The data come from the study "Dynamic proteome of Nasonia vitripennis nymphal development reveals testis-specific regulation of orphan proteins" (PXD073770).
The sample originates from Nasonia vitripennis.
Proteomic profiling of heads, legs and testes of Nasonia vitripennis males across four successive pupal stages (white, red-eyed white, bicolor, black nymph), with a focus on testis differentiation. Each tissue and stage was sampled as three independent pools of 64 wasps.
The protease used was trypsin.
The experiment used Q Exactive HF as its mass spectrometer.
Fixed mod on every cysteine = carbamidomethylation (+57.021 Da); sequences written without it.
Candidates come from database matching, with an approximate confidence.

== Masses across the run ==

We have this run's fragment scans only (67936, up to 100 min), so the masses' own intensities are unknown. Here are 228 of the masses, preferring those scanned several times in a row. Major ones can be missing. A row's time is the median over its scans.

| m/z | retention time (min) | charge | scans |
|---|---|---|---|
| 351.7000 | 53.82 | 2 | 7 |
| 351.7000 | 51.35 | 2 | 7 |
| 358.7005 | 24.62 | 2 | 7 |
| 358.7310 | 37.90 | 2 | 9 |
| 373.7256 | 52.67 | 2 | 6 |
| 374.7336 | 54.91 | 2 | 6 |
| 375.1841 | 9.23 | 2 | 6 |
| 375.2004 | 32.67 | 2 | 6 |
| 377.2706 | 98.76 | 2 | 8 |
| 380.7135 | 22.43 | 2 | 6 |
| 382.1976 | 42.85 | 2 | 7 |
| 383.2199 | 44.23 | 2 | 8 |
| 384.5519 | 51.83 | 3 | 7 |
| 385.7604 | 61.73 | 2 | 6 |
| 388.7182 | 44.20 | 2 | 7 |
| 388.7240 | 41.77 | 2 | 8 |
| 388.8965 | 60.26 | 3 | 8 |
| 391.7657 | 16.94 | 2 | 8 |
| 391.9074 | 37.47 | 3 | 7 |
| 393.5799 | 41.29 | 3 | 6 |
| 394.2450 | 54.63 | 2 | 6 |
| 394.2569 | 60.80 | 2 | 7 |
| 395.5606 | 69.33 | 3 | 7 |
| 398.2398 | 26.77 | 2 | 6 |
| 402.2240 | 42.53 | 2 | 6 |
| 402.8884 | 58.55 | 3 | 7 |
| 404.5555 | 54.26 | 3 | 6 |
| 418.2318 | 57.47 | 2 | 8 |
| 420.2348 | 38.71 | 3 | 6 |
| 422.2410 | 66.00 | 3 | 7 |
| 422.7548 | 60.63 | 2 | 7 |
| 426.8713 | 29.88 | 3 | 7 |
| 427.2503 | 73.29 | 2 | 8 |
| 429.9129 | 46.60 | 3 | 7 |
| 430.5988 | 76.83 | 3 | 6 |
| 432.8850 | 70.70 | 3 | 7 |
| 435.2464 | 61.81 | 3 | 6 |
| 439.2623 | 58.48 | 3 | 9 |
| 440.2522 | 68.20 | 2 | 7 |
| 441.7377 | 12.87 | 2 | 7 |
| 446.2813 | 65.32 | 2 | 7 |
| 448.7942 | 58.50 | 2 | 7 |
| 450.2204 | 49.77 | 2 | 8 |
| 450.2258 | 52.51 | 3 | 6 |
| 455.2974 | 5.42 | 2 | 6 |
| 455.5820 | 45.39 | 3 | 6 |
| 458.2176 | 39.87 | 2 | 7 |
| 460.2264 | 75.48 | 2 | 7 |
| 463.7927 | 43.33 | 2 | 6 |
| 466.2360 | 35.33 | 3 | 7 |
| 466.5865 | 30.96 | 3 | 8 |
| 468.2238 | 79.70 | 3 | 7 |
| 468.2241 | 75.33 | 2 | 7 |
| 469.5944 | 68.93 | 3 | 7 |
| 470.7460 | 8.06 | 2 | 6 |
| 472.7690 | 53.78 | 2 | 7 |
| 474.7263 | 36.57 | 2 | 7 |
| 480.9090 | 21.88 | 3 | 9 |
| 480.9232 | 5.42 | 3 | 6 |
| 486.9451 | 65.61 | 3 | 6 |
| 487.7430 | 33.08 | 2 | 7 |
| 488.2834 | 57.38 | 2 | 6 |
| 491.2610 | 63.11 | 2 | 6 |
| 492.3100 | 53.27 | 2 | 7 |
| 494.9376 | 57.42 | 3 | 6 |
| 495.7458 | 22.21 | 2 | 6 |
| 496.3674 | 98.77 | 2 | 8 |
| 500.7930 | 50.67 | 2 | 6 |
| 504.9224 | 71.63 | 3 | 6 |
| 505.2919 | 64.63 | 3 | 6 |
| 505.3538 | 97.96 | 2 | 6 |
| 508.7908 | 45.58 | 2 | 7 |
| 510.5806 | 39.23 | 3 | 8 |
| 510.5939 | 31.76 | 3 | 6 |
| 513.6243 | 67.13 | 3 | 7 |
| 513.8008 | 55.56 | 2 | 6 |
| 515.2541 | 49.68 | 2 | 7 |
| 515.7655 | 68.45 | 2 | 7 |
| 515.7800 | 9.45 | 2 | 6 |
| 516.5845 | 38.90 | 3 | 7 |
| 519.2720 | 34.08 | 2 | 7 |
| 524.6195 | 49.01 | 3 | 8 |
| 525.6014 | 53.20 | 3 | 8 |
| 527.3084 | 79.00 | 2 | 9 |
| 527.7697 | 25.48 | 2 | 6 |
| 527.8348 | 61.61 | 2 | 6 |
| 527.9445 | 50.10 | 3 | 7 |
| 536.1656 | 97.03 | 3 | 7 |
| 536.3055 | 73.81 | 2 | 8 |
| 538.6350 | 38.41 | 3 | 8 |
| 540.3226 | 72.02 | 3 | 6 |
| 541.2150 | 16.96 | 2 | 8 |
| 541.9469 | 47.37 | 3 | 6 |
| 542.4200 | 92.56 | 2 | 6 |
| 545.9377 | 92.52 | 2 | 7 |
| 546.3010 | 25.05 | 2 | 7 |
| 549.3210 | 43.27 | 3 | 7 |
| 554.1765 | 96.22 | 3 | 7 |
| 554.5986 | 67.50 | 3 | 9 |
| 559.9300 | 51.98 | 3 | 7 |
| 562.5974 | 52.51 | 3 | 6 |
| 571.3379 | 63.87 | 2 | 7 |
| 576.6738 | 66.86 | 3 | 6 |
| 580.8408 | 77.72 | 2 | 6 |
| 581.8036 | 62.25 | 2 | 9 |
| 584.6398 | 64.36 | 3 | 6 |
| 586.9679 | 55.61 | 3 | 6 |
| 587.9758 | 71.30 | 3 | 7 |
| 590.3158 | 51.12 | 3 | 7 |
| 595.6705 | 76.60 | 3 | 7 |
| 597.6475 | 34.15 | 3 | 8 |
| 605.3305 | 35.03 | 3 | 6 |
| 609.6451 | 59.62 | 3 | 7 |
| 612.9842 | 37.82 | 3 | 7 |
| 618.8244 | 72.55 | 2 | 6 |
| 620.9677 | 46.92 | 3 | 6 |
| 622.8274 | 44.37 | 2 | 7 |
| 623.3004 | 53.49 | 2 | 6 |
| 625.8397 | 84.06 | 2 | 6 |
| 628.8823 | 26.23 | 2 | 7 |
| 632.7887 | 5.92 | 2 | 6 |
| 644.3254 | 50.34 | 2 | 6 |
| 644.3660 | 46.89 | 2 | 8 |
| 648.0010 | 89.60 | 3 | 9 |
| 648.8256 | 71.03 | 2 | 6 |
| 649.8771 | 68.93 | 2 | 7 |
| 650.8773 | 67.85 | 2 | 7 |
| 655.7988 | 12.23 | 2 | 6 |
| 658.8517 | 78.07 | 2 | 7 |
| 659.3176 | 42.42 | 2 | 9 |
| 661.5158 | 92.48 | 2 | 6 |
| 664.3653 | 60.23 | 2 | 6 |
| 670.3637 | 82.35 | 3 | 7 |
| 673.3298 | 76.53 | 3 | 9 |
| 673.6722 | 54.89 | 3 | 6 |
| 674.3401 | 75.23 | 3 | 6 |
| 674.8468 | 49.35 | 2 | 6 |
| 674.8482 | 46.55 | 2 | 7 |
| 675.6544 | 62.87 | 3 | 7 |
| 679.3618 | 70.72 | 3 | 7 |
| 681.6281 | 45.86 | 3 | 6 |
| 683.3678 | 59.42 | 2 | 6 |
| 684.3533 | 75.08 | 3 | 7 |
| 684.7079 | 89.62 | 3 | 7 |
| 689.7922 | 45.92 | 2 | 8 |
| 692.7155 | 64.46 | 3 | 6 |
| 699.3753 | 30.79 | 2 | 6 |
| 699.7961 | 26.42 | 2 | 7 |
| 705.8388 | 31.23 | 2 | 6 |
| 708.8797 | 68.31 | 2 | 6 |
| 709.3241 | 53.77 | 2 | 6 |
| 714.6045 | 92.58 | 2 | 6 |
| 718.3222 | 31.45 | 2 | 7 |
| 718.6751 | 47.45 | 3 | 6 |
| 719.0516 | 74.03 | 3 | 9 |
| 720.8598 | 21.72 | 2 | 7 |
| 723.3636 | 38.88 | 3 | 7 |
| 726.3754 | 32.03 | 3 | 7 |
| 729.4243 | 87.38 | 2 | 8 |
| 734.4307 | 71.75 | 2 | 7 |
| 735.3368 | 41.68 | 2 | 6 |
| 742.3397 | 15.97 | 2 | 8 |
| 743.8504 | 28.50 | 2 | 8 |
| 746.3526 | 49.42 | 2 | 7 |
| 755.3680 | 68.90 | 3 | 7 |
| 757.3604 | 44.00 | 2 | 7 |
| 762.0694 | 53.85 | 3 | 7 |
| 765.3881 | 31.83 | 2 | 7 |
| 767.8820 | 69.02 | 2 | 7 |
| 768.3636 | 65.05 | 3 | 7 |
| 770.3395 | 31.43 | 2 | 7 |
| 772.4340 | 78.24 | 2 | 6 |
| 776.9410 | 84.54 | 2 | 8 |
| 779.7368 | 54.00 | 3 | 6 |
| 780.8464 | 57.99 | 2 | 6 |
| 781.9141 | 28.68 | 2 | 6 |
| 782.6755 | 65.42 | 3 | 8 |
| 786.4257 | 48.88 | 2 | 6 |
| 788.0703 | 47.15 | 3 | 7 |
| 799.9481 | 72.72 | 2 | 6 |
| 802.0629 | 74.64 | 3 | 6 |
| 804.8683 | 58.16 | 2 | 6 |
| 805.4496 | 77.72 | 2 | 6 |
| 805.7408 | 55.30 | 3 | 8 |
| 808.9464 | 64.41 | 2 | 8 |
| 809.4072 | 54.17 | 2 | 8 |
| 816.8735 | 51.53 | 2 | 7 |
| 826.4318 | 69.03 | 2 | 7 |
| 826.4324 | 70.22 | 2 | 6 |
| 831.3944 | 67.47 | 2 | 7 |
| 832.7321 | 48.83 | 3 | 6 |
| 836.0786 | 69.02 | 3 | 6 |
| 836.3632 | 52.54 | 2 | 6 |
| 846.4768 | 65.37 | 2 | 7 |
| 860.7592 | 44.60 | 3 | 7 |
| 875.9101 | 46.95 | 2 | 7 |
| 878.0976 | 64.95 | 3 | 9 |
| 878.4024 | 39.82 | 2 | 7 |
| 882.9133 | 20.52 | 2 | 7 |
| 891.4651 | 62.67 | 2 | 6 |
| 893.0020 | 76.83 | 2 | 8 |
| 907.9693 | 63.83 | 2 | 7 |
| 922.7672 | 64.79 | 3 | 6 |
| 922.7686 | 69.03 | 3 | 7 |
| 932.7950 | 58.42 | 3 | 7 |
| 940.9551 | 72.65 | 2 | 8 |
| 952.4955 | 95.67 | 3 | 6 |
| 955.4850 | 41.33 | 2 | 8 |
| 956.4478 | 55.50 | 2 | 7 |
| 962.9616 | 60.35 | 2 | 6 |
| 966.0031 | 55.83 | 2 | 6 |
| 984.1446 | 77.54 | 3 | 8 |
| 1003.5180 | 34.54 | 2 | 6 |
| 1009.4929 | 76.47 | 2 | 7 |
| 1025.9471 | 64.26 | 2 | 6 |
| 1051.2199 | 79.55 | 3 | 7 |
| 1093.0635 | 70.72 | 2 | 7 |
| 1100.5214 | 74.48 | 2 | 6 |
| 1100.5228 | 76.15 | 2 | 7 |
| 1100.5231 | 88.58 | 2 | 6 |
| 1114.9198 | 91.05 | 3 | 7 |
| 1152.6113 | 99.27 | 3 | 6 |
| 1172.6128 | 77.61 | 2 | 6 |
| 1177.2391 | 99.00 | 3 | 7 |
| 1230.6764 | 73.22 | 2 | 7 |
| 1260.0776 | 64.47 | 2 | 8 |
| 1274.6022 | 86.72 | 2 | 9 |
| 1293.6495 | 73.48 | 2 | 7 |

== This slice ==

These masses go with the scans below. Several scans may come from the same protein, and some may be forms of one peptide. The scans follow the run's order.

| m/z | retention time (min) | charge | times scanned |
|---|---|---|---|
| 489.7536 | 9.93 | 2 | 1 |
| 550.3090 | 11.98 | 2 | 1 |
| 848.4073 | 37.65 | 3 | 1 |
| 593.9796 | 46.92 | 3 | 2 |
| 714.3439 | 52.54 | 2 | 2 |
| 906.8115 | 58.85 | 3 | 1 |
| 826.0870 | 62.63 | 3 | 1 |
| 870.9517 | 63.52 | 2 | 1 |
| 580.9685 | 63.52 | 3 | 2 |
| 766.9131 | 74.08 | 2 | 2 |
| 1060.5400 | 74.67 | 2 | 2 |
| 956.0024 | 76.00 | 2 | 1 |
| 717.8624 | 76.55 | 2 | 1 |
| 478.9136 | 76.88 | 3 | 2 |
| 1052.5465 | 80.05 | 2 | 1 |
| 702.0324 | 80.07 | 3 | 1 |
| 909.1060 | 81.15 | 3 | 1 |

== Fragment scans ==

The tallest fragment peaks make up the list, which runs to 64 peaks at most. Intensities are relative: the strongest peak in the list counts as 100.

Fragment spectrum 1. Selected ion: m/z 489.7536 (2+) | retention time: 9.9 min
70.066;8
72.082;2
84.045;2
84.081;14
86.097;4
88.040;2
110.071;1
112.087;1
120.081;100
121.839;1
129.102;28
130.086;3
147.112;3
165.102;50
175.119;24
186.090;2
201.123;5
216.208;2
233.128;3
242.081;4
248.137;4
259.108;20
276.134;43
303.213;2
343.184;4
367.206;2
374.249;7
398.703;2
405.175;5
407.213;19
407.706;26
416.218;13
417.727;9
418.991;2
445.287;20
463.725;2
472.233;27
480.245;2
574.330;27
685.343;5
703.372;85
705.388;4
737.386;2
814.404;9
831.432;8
Best candidate: FQEEAAKR
Confidence in the match: confident
Protein: threonine--tRNA ligase (A0A7M7HFP2)
Fragment assignments: immonium E-H2O 84.045; immonium K-NH3 84.081; immonium R-NH3 112.087; immonium F 120.081; y1 175.119; a2 248.137; b2-NH3 259.108; b2 276.134; y2 303.213; y6-H2O²⁺ 343.184; y3 374.249; b3 405.175; y7-H2O²⁺ 407.213; y7-NH3²⁺ 407.706; y7²⁺ 416.218; y4 445.287; y5 574.330; y6 703.372; y7-NH3 814.404; y7 831.432

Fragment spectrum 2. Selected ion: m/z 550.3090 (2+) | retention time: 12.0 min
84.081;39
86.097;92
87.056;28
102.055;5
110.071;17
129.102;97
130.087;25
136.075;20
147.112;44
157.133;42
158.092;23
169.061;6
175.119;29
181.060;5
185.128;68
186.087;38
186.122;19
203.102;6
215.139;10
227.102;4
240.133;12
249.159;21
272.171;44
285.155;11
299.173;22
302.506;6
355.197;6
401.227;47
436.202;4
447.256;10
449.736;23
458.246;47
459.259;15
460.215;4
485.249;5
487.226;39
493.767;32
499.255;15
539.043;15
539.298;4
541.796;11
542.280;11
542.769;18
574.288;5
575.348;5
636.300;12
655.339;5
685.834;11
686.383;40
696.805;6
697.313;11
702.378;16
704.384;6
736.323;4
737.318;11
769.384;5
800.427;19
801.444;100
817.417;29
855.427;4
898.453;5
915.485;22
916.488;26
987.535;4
Best candidate: IANPEKNSVK
Confidence in the match: confident
Protein: threonine--tRNA ligase (A0A7M7HFP2)
Fragment assignments: immonium K-NH3 84.081; immonium L/I 86.097; immonium N 87.056; immonium E 102.055; y1-H2O 129.102; y1-NH3 130.087; y1 147.112; a2 157.133; int. AN-CO 158.092; b2 185.128; int. AN 186.087; int. PE 227.102; b3 299.173; int. PEK 355.197; y7²⁺ 401.227; y4 447.256; y8-NH3²⁺ 449.736; y8²⁺ 458.246; y9-NH3²⁺ 485.249; y9²⁺ 493.767; precursor-NH3²⁺ 541.796; y5 575.348; int. PEKNSV 655.339; y6-H2O 686.383; y6 704.384; y7 801.444; y8-NH3 898.453; y8 915.485

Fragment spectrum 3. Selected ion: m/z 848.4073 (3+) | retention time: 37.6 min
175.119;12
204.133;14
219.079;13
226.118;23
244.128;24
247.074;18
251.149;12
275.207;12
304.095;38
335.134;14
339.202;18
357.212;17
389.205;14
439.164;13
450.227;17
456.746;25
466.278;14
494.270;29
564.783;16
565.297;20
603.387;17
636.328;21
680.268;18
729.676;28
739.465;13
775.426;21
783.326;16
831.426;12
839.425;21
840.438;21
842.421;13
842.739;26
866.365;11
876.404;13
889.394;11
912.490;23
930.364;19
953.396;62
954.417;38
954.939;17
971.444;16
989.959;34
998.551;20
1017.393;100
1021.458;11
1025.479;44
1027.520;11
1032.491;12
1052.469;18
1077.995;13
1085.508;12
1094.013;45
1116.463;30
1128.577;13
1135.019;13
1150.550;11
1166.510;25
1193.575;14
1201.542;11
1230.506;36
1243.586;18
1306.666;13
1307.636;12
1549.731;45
Best candidate: DKIHAAGFMTEVDTDHGDTLNKK
Confidence in the match: confident
Protein: threonine--tRNA ligase (A0A7M7HFP2)
Fragment assignments: b2-H2O 226.118; b2 244.128; y2 275.207; b3-H2O 339.202; b3 357.212; y8²⁺ 456.746; a4 466.278; b4 494.270; y10²⁺ 564.783; y5 603.387; y20³⁺ 729.676; y7 775.426; b8 840.438; precursor-H2O³⁺ 842.421; precursor-NH3³⁺ 842.739; b16-NH3²⁺ 876.404; y8 912.490; y18²⁺ 989.959; b19²⁺ 1021.458; y19²⁺ 1025.479; y9 1027.520; b20²⁺ 1077.995; y20-NH3²⁺ 1085.508; y20²⁺ 1094.013; y10 1128.577; b21²⁺ 1135.019; y21²⁺ 1150.550; y11 1243.586

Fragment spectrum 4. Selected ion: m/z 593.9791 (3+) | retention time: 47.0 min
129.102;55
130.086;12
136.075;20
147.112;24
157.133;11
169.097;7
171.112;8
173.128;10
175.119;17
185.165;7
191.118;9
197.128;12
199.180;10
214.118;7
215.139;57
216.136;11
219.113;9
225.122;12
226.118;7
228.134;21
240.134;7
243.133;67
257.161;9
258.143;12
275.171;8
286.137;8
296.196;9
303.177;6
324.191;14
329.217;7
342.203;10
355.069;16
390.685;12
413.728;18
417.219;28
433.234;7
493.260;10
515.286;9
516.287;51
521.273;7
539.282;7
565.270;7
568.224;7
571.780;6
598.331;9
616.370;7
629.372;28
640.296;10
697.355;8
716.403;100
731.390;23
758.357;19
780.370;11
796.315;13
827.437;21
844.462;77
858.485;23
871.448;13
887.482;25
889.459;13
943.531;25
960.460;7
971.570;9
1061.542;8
Best candidate: DNKVHGEIGVDDLIQK
Confidence in the match: fairly confident
Protein: threonine--tRNA ligase (A0A7M7HFP2)
Fragment assignments: y1-H2O 129.102; y1-NH3 130.086; y1 147.112; y2-H2O 257.161; y2-NH3 258.143; y2 275.171; b7²⁺ 390.685; y5 616.370; b12²⁺ 640.296; y6 731.390; b7 780.370; y8 887.482

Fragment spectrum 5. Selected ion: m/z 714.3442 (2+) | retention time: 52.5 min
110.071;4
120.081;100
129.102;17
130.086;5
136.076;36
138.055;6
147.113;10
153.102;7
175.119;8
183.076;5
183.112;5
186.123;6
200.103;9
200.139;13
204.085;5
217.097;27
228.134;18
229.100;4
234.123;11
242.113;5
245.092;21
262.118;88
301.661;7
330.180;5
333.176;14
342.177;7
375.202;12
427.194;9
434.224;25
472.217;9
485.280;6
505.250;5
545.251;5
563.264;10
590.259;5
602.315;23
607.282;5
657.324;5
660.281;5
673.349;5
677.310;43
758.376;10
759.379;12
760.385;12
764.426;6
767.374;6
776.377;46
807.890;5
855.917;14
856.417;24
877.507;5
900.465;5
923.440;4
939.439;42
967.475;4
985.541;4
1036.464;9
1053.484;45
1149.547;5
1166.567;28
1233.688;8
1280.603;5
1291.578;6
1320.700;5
Best candidate: FNLNYVNETGEK
Confidence in the match: confident
Protein: threonine--tRNA ligase (A0A7M7HFP2)
Fragment assignments: immonium F 120.081; y1-H2O 129.102; y1-NH3 130.086; immonium Y 136.076; y1 147.113; int. NL-CO 200.139; int. NL 228.134; a2 234.123; b2-NH3 245.092; b2 262.118; y3 333.176; int. NLN 342.177; b3 375.202; y4 434.224; b4-NH3 472.217; y5-H2O 545.251; y5 563.264; y6-NH3 660.281; y6 677.310; y7 776.377; y8 939.439; y9-NH3 1036.464; y9 1053.484; y10-NH3 1149.547; y10 1166.567; y11 1280.603

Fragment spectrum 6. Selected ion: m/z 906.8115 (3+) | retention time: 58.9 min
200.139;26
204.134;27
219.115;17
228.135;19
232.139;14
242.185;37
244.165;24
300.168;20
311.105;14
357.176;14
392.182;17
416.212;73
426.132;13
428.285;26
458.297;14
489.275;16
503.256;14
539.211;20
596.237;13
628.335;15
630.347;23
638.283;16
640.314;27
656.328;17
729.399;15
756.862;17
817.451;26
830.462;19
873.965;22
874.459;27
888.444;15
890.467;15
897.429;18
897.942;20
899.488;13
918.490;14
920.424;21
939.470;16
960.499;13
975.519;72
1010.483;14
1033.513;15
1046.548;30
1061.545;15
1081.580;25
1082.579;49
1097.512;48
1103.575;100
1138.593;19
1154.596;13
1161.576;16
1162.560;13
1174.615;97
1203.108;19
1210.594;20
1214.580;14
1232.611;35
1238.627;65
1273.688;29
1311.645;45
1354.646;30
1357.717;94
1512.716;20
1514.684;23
Best candidate: LKAEYEADLQAKPSTEITVTLPDGK isolated at M+1
Confidence in the match: confident
Protein: threonine--tRNA ligase (A0A7M7HFP2)
Fragment assignments: y2 204.134; b2 242.185; int. DLQ 357.176; y4 416.212; y6 630.347; y8 830.462; y17²⁺ 899.488; b8 920.424; b9 1033.513; y21²⁺ 1138.593; b10 1161.576; y22²⁺ 1203.108; b11 1232.611; y23²⁺ 1238.627; y13 1357.717

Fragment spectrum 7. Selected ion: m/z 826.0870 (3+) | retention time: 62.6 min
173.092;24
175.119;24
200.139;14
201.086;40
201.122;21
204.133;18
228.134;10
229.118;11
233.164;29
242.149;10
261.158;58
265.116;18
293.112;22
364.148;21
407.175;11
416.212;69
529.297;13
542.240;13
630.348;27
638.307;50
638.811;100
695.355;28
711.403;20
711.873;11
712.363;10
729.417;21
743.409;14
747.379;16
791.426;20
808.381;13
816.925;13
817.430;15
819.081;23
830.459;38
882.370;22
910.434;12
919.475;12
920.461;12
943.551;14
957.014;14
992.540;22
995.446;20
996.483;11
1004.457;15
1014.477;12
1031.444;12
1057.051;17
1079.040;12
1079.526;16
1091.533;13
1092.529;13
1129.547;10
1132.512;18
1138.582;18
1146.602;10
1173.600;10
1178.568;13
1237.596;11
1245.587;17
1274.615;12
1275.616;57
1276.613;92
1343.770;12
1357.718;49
Best candidate: AEYEADLQAKPSTEITVTLPDGK
Confidence in the match: confident
Protein: threonine--tRNA ligase (A0A7M7HFP2)
Fragment assignments: a2 173.092; b2 201.086; y2 204.133; b3 364.148; y4 416.212; y5 529.297; y6 630.348; y7-H2O 711.403; y7 729.417; y14²⁺ 743.409; y8 830.459; y9 943.551; y18²⁺ 957.014; y19²⁺ 992.540; y20²⁺ 1057.051; y21²⁺ 1138.582; y13 1357.718

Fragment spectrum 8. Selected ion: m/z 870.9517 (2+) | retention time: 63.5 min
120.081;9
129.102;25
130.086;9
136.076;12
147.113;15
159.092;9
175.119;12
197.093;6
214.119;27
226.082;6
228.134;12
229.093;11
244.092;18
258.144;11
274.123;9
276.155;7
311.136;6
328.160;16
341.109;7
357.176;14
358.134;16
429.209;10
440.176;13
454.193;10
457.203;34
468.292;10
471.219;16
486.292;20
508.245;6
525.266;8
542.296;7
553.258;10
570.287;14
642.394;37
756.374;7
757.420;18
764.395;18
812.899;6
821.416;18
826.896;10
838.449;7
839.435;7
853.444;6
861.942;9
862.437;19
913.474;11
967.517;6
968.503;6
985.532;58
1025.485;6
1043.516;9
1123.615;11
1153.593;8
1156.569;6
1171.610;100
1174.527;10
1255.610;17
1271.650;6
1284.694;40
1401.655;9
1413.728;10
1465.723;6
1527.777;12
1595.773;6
Best candidate: VNNELWDLDRPLEK
Confidence in the match: confident
Protein: threonine--tRNA ligase (A0A7M7HFP2)
Fragment assignments: y1-H2O 129.102; y1-NH3 130.086; y1 147.113; immonium W 159.092; b2-NH3 197.093; b2 214.119; int. NE-H2O 226.082; int. NN 229.093; int. NE 244.092; y2-H2O 258.144; y2 276.155; b3-NH3 311.136; b3 328.160; int. NEL 357.176; int. NNE 358.134; a4 429.209; b4-NH3 440.176; b4 457.203; int. NNEL 471.219; y4 486.292; a5 542.296; b5-NH3 553.258; b5 570.287; y5 642.394; b6 756.374; y6 757.420; y12²⁺ 764.395; y13-NH3²⁺ 812.899; y13²⁺ 821.416; precursor-H2O²⁺ 861.942; precursor-NH3²⁺ 862.437; y8-H2O 967.517; y8-NH3 968.503; y8 985.532; y9-H2O 1153.593; y9 1171.610; b10 1255.610; y10 1284.694; y11 1413.728; y12 1527.777

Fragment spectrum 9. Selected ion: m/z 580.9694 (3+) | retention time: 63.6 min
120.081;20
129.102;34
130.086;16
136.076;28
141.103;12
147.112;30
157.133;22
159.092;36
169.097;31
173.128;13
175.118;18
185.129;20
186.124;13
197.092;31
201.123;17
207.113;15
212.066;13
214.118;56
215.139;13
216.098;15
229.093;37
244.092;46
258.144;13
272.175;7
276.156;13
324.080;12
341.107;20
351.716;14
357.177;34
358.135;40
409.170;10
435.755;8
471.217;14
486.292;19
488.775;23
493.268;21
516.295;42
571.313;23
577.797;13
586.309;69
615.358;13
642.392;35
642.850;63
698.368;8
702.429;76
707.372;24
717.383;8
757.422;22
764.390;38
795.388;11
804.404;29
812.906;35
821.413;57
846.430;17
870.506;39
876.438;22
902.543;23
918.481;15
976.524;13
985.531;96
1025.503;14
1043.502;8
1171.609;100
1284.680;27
Same neutral mass as scan 8, in a different charge state and at about the same time. Shared peaks include that scan's y2, y4, y5, y6, y8, y9, y12²⁺ and y13²⁺.
Best candidate: VNNELWDLDRPLEK
Confidence in the match: confident
Protein: threonine--tRNA ligase (A0A7M7HFP2)
Fragment assignments: y1-H2O 129.102; y1-NH3 130.086; y1 147.112; immonium W 159.092; a2 186.124; b2-NH3 197.092; b2 214.118; int. NE-CO 216.098; int. NN 229.093; int. NE 244.092; y2-H2O 258.144; y2 276.156; int. NEL 357.177; int. NNE 358.135; y7²⁺ 435.755; int. NNEL 471.217; y4 486.292; y8²⁺ 493.268; y9-NH3²⁺ 577.797; y9²⁺ 586.309; y5 642.392; y10²⁺ 642.850; y11-H2O²⁺ 698.368; y11²⁺ 707.372; y6 757.422; y12²⁺ 764.390; y13-NH3²⁺ 812.906; y13²⁺ 821.413; y7 870.506; y8 985.531; y9 1171.609

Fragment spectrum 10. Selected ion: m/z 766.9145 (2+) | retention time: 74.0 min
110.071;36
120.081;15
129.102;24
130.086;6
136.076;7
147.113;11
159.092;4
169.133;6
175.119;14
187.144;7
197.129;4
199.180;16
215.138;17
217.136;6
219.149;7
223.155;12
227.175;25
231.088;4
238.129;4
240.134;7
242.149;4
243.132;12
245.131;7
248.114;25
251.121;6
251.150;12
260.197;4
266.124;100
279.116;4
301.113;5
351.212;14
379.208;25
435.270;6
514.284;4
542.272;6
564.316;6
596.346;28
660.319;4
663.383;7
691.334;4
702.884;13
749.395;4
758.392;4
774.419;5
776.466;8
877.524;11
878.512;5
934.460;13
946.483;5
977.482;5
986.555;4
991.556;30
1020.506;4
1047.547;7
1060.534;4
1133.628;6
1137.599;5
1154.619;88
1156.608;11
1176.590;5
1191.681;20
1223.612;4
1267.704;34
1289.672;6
Best candidate: GAHIYNTLVEFIR
Confidence in the match: confident
Protein: threonine--tRNA ligase (A0A7M7HFP2)
Fragment assignments: immonium H 110.071; immonium F 120.081; immonium Y 136.076; y1 175.119; int. TL-CO 187.144; int. TL-H2O 197.129; int. TL 215.138; int. HI-CO 223.155; a3 238.129; b3-H2O 248.114; int. HI 251.150; b3 266.124; a4 351.212; b4 379.208; y3 435.270; b5 542.272; y4 564.316; y5 663.383; y11²⁺ 702.884; y6 776.466; y8 991.556; y9-NH3 1137.599; y9 1154.619; y10 1267.704

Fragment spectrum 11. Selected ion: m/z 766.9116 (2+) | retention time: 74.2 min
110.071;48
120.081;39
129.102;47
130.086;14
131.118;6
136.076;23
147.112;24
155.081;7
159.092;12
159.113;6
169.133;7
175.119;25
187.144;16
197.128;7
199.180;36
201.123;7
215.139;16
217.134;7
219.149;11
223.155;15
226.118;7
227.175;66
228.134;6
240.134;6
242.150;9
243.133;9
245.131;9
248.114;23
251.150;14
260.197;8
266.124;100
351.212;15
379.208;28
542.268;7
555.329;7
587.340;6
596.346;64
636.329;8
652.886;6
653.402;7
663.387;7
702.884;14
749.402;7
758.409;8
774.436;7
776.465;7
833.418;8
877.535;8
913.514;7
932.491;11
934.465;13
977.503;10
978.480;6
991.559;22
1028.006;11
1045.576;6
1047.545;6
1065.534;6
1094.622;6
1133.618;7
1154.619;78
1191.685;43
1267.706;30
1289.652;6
Same precursor as scan 10 and at about the same time. The peaks in common include scan 10's b5, y1, y5, y6, y8, y9, y10 and y11²⁺.
Best candidate: GAHIYNTLVEFIR
Confidence in the match: confident
Protein: threonine--tRNA ligase (A0A7M7HFP2)
Fragment assignments: immonium H 110.071; immonium F 120.081; immonium Y 136.076; y1 175.119; int. TL-CO 187.144; int. TL-H2O 197.128; int. TL 215.139; int. HI-CO 223.155; b3-H2O 248.114; int. HI 251.150; b3 266.124; a4 351.212; b4 379.208; b5 542.268; y5 663.387; y11²⁺ 702.884; y6 776.465; y8 991.559; y9 1154.619; y10 1267.706

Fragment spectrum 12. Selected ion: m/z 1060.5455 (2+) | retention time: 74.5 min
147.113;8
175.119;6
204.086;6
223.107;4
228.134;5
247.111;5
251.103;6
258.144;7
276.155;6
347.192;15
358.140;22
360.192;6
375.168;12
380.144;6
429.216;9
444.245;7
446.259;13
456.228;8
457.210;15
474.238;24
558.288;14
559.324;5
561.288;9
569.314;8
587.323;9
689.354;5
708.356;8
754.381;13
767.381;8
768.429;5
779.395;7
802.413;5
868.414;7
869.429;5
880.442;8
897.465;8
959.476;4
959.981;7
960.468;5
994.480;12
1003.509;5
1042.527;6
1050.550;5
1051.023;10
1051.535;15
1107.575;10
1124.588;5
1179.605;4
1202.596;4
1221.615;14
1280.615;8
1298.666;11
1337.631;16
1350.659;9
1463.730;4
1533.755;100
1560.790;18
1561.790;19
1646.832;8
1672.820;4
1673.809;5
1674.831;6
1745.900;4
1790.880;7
Best candidate: QVM[Oxidation]VIPVGPSLDEYATQTR
Confidence in the match: fairly confident
Protein: threonine--tRNA ligase (A0A7M7HFP2)
Fragment assignments: y1 175.119; b2 228.134; int. VM[Oxidation] 247.111; b3-NH3 358.140; int. M[Oxidation]VI 360.192; b3 375.168; b4-H2O 456.228; b4-NH3 457.210; b4 474.238; a5 559.324; b5-H2O 569.314; b5 587.323; y14²⁺ 767.381; y7 868.414; precursor-H2O²⁺ 1051.535; y11 1280.615; y12 1337.631; y14 1533.755; y15 1646.832; y16 1745.900
Another precursor seems to contribute: LSKDNPLENLNTAFDVAEK [z=2] - y1 147.113; y2 276.155; y3 347.192; b4 444.245; y4 446.259; b5 558.288; y5 561.288; y6 708.356; b7 768.429; y7 779.395; y8 880.442; b8 897.465; y9 994.480; b10 1124.588; y11 1221.615; y12 1350.659; y13 1463.730; y14 1560.790; b15 1672.820; y15 1674.831

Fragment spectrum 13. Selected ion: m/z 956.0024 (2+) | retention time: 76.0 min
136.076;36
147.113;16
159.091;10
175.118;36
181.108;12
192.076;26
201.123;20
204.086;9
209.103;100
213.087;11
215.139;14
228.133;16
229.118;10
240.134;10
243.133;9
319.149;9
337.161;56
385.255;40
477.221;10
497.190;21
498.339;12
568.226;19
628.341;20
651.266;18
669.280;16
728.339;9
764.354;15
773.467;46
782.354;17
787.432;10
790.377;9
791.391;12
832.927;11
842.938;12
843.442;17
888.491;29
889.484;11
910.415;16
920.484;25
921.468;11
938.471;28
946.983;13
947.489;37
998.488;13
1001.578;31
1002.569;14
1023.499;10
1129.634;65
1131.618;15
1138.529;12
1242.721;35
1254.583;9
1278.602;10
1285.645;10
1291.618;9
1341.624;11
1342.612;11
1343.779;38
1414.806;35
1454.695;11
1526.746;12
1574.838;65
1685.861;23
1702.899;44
Best candidate: AHQCATIQLDFQLPIR
Confidence in the match: confident
Protein: threonine--tRNA ligase (A0A7M7HFP2)
Fragment assignments: y1 175.118; a2 181.108; int. LD-CO 201.123; b2 209.103; int. TI 215.139; int. LD 229.118; b3-H2O 319.149; b3 337.161; y3 385.255; b4 497.190; y4 498.339; b5 568.226; b6-H2O 651.266; b6 669.280; b7-H2O 764.354; y6 773.467; b7 782.354; y14-H2O²⁺ 842.938; y14-NH3²⁺ 843.442; y7 888.491; b8 910.415; y15²⁺ 920.484; precursor-H2O²⁺ 946.983; precursor-NH3²⁺ 947.489; y8 1001.578; b9 1023.499; y9 1129.634; b10 1138.529; y10 1242.721; y11 1343.779; y12 1414.806; b13 1526.746; y13 1574.838; y14-NH3 1685.861; y14 1702.899

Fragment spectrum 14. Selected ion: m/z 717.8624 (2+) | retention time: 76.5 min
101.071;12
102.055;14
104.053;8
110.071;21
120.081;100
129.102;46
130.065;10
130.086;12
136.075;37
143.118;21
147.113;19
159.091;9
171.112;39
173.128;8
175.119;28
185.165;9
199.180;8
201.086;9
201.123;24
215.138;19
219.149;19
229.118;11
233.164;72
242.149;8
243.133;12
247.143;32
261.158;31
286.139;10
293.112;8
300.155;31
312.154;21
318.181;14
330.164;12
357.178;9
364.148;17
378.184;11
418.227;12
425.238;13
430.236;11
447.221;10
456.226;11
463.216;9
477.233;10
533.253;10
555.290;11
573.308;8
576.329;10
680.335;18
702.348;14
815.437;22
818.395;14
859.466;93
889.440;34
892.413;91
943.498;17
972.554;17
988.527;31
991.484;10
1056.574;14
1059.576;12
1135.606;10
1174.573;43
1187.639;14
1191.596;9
Best candidate: FLGEVAVWDAAEK
Confidence in the match: fairly confident
Protein: threonine--tRNA ligase (A0A7M7HFP2)
Fragment assignments: immonium E 102.055; immonium F 120.081; y1-H2O 129.102; y1-NH3 130.086; y1 147.113; immonium W 159.091; a2 233.164; b2 261.158; int. GEV 286.139; int. LGE 300.155; b3 318.181; y3-NH3 330.164; int. GEVA 357.178; y4 418.227; b4 447.221; y5 533.253; y7 818.395; y8 889.440; y11 1174.573
Another precursor seems to contribute: VFMLQLENNGLR [z=2] - y1 175.119; b2 247.143; b3 378.184; y5 573.308; y6 702.348; y7 815.437; y8 943.498; y9 1056.574

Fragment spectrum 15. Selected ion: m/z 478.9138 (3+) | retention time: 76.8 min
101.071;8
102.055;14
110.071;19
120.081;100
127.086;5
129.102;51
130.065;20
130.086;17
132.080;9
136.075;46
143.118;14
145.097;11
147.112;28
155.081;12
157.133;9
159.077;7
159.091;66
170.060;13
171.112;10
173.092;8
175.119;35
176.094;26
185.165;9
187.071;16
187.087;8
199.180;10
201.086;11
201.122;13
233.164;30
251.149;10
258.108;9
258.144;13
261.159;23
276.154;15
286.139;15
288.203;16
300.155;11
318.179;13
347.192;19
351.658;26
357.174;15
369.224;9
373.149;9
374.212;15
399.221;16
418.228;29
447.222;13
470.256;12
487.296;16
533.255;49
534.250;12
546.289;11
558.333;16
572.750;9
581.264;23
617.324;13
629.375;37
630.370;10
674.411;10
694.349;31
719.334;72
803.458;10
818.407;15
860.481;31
Same neutral mass as scan 14, in a different charge state and at about the same time. Shared peaks include that scan's b2, b3, b4, y1, y4, y5 and y7.
Best candidate: FLGEVAVWDAAEK
Confidence in the match: confident
Protein: threonine--tRNA ligase (A0A7M7HFP2)
Fragment assignments: immonium E 102.055; immonium F 120.081; y1-H2O 129.102; y1-NH3 130.086; int. LG-CO 143.118; y1 147.112; int. GE-CO 159.077; immonium W 159.091; int. LG 171.112; int. AE-CO 173.092; int. GE 187.071; int. AE 201.086; a2 233.164; int. DAA 258.108; y2-H2O 258.144; b2 261.159; y2 276.154; int. GEV 286.139; int. LGE 300.155; b3 318.179; y3 347.192; y6-NH3²⁺ 351.658; int. GEVA 357.174; int. WDA 373.149; int. LGEV 399.221; y4 418.228; b4 447.222; y5 533.255; b5 546.289; b6 617.324; y6 719.334; y7 818.407

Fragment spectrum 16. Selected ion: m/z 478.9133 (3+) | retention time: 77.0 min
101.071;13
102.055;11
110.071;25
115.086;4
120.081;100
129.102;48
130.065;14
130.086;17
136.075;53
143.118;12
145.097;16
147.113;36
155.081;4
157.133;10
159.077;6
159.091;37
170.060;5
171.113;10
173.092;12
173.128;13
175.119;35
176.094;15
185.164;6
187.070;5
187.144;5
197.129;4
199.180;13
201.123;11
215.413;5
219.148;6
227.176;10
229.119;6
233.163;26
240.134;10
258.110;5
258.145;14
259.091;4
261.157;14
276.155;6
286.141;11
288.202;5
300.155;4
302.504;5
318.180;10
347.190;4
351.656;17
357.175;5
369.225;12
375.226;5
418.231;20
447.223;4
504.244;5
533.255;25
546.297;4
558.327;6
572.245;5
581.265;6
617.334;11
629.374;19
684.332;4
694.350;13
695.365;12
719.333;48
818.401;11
Same precursor as scan 15 and at about the same time. The peaks in common include that scan's b6, y1, y2, y3, y4, y5, y6 and y7.
Best candidate: FLGEVAVWDAAEK
Confidence in the match: confident
Protein: threonine--tRNA ligase (A0A7M7HFP2)
Fragment assignments: immonium E 102.055; immonium F 120.081; y1-H2O 129.102; y1-NH3 130.086; int. LG-CO 143.118; y1 147.113; int. GE-CO 159.077; immonium W 159.091; int. LG 171.113; int. GE 187.070; int. EV-CO 201.123; int. EV 229.119; a2 233.163; int. DAA 258.110; y2-H2O 258.145; b2 261.157; y2 276.155; int. GEV 286.141; int. LGE 300.155; b3 318.180; y3 347.190; y6-NH3²⁺ 351.656; int. GEVA 357.175; y4 418.231; b4 447.223; y5 533.255; b5 546.297; b6 617.334; y6 719.333; y7 818.401

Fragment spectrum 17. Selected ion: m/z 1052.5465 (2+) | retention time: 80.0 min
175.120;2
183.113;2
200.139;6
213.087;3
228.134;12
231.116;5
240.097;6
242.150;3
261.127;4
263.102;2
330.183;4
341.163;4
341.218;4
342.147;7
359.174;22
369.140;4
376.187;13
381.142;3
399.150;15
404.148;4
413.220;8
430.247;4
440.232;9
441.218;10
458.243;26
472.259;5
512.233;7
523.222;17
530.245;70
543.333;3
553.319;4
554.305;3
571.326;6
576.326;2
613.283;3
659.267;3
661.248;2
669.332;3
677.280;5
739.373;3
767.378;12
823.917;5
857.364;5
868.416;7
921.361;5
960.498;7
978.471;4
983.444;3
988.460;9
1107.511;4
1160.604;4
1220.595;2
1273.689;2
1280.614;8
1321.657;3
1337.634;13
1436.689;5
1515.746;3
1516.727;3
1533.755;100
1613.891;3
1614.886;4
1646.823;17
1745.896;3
Relative to scan 12, this peptide measures about 16.00 Da lighter. The peaks in common include that scan's y1, y7, y11, y12, y14, y14²⁺, y15 and y16. Moved by the same mass: that scan's b3 to 359.174, b4 to 458.243, b5 to 571.326.
Best candidate: QVMVIPVGPSLDEYATQTR
Confidence in the match: fairly confident
Protein: threonine--tRNA ligase (A0A7M7HFP2)
Fragment assignments: y1 175.120; a2 200.139; b2 228.134; int. VM 231.116; int. VMV 330.183; b3-H2O 341.163; b3-NH3 342.147; b3 359.174; a4 430.247; b4-H2O 440.232; b4-NH3 441.218; b4 458.243; a5 543.333; b5-H2O 553.319; b5-NH3 554.305; b5 571.326; y6 739.373; y14²⁺ 767.378; y15²⁺ 823.917; y7 868.416; y8 983.444; y11 1280.614; y12 1337.634; y13 1436.689; y14-H2O 1515.746; y14-NH3 1516.727; y14 1533.755; y15 1646.823; y16 1745.896

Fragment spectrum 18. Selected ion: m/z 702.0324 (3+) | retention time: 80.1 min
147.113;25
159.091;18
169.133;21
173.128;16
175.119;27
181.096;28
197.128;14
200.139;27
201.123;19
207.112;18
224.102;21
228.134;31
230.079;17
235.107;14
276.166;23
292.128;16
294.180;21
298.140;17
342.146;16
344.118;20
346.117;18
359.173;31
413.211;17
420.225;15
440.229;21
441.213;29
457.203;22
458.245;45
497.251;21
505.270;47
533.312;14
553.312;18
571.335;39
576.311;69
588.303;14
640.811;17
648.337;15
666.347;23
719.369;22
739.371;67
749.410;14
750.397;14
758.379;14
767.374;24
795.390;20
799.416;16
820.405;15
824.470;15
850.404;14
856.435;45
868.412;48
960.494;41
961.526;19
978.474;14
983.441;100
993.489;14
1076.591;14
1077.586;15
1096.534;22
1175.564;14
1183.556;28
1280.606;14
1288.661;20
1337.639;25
Same neutral mass as scan 17, at another charge and at about the same time. Shared peaks include scan 17's b5, y1, y6, y7, y8, y11, y12 and y14²⁺.
Best candidate: QVMVIPVGPSLDEYATQTR
Confidence in the match: confident
Protein: threonine--tRNA ligase (A0A7M7HFP2)
Fragment assignments: int. PV-CO 169.133; int. SL-CO 173.128; y1 175.119; int. PV 197.128; a2 200.139; int. SL 201.123; int. YA-CO 207.112; b2 228.134; int. YA 235.107; y2 276.166; b3-NH3 342.146; b3 359.173; b4-H2O 440.229; b4-NH3 441.213; b4 458.245; y4 505.270; b5-H2O 553.312; b5 571.335; y5 576.311; y11²⁺ 640.811; y6 739.371; y14-H2O²⁺ 758.379; y14²⁺ 767.374; b8 824.470; y7-H2O 850.404; y7 868.412; y8 983.441; y9 1096.534; y10 1183.556; y11 1280.606; y12 1337.639

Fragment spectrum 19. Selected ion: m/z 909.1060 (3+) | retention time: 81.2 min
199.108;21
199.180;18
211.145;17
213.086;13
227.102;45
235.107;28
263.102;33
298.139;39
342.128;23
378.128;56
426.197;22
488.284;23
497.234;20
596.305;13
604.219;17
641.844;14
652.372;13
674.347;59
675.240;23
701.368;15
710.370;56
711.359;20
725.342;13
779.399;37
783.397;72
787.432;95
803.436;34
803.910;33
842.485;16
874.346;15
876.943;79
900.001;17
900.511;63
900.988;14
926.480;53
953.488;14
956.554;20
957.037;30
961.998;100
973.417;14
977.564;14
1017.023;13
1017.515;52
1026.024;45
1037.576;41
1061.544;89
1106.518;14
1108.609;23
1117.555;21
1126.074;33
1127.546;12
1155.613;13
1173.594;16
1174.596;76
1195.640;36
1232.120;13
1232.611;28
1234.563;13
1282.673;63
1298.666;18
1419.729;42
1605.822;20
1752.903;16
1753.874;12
Best candidate: FDDPEAQAVFWHSSAHILGEALER
Confidence in the match: confident
Protein: threonine--tRNA ligase (A0A7M7HFP2)
Fragment assignments: int. PE-CO 199.108; int. DP 213.086; int. PE 227.102; a2 235.107; b2 263.102; int. PEA 298.139; int. DPE 342.128; b3 378.128; int. PEAQ 426.197; y4 488.284; int. PEAQA 497.234; int. PEAQAV 596.305; b5 604.219; y12²⁺ 641.844; y6 674.347; y13-H2O²⁺ 701.368; y13²⁺ 710.370; y21³⁺ 783.397; y7 787.432; b8 874.346; y15²⁺ 876.943; y8 900.511; y16²⁺ 926.480; y17-NH3²⁺ 953.488; y17²⁺ 961.998; b9 973.417; y18-H2O²⁺ 1017.023; y18-NH3²⁺ 1017.515; y18²⁺ 1026.024; y9 1037.576; y19²⁺ 1061.544; y10 1108.609; y20-NH3²⁺ 1117.555; y20²⁺ 1126.074; y21²⁺ 1174.596; y11 1195.640; y22²⁺ 1232.120; y22²⁺ isotope 1232.611; y12 1282.673; y13 1419.729; y14 1605.822; y15 1752.903

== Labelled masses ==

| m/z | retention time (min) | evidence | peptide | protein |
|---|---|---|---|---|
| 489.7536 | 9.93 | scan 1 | FQEEAAKR | threonine--tRNA ligase (A0A7M7HFP2) |
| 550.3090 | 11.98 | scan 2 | IANPEKNSVK | threonine--tRNA ligase (A0A7M7HFP2) |
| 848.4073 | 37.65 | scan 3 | DKIHAAGFMTEVDTDHGDTLNKK | threonine--tRNA ligase (A0A7M7HFP2) |
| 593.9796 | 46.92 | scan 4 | DNKVHGEIGVDDLIQK | threonine--tRNA ligase (A0A7M7HFP2) |
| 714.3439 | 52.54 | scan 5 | FNLNYVNETGEK | threonine--tRNA ligase (A0A7M7HFP2) |
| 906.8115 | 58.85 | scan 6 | LKAEYEADLQAKPSTEITVTLPDGK isolated at M+1 | threonine--tRNA ligase (A0A7M7HFP2) |
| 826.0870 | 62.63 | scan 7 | AEYEADLQAKPSTEITVTLPDGK | threonine--tRNA ligase (A0A7M7HFP2) |
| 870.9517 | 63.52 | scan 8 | VNNELWDLDRPLEK | threonine--tRNA ligase (A0A7M7HFP2) |
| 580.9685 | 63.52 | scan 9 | VNNELWDLDRPLEK | threonine--tRNA ligase (A0A7M7HFP2) |
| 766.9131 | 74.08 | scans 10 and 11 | GAHIYNTLVEFIR | threonine--tRNA ligase (A0A7M7HFP2) |
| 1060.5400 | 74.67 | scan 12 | QVM[Oxidation]VIPVGPSLDEYATQTR | threonine--tRNA ligase (A0A7M7HFP2) |
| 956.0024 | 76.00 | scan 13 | AHQCATIQLDFQLPIR | threonine--tRNA ligase (A0A7M7HFP2) |
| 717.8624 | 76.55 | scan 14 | FLGEVAVWDAAEK | threonine--tRNA ligase (A0A7M7HFP2) |
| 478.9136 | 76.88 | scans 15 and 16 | FLGEVAVWDAAEK | threonine--tRNA ligase (A0A7M7HFP2) |
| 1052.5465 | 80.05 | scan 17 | QVMVIPVGPSLDEYATQTR | threonine--tRNA ligase (A0A7M7HFP2) |
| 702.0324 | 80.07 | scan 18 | QVMVIPVGPSLDEYATQTR | threonine--tRNA ligase (A0A7M7HFP2) |
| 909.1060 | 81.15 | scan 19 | FDDPEAQAVFWHSSAHILGEALER | threonine--tRNA ligase (A0A7M7HFP2) |

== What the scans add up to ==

- Scans 1, 2, 3, 4, 5, 6, 7, 8, 9, 10, 11, 12, 13, 14, 15, 16, 17, 18 and 19: 13 peptides of threonine--tRNA ligase (A0A7M7HFP2). These scans cover residues 36-45, 64-88, 119-132, 141-164, 312-319, 347-359, 503-515, 553-580, 617-658 and 689-704 of its 720 residues.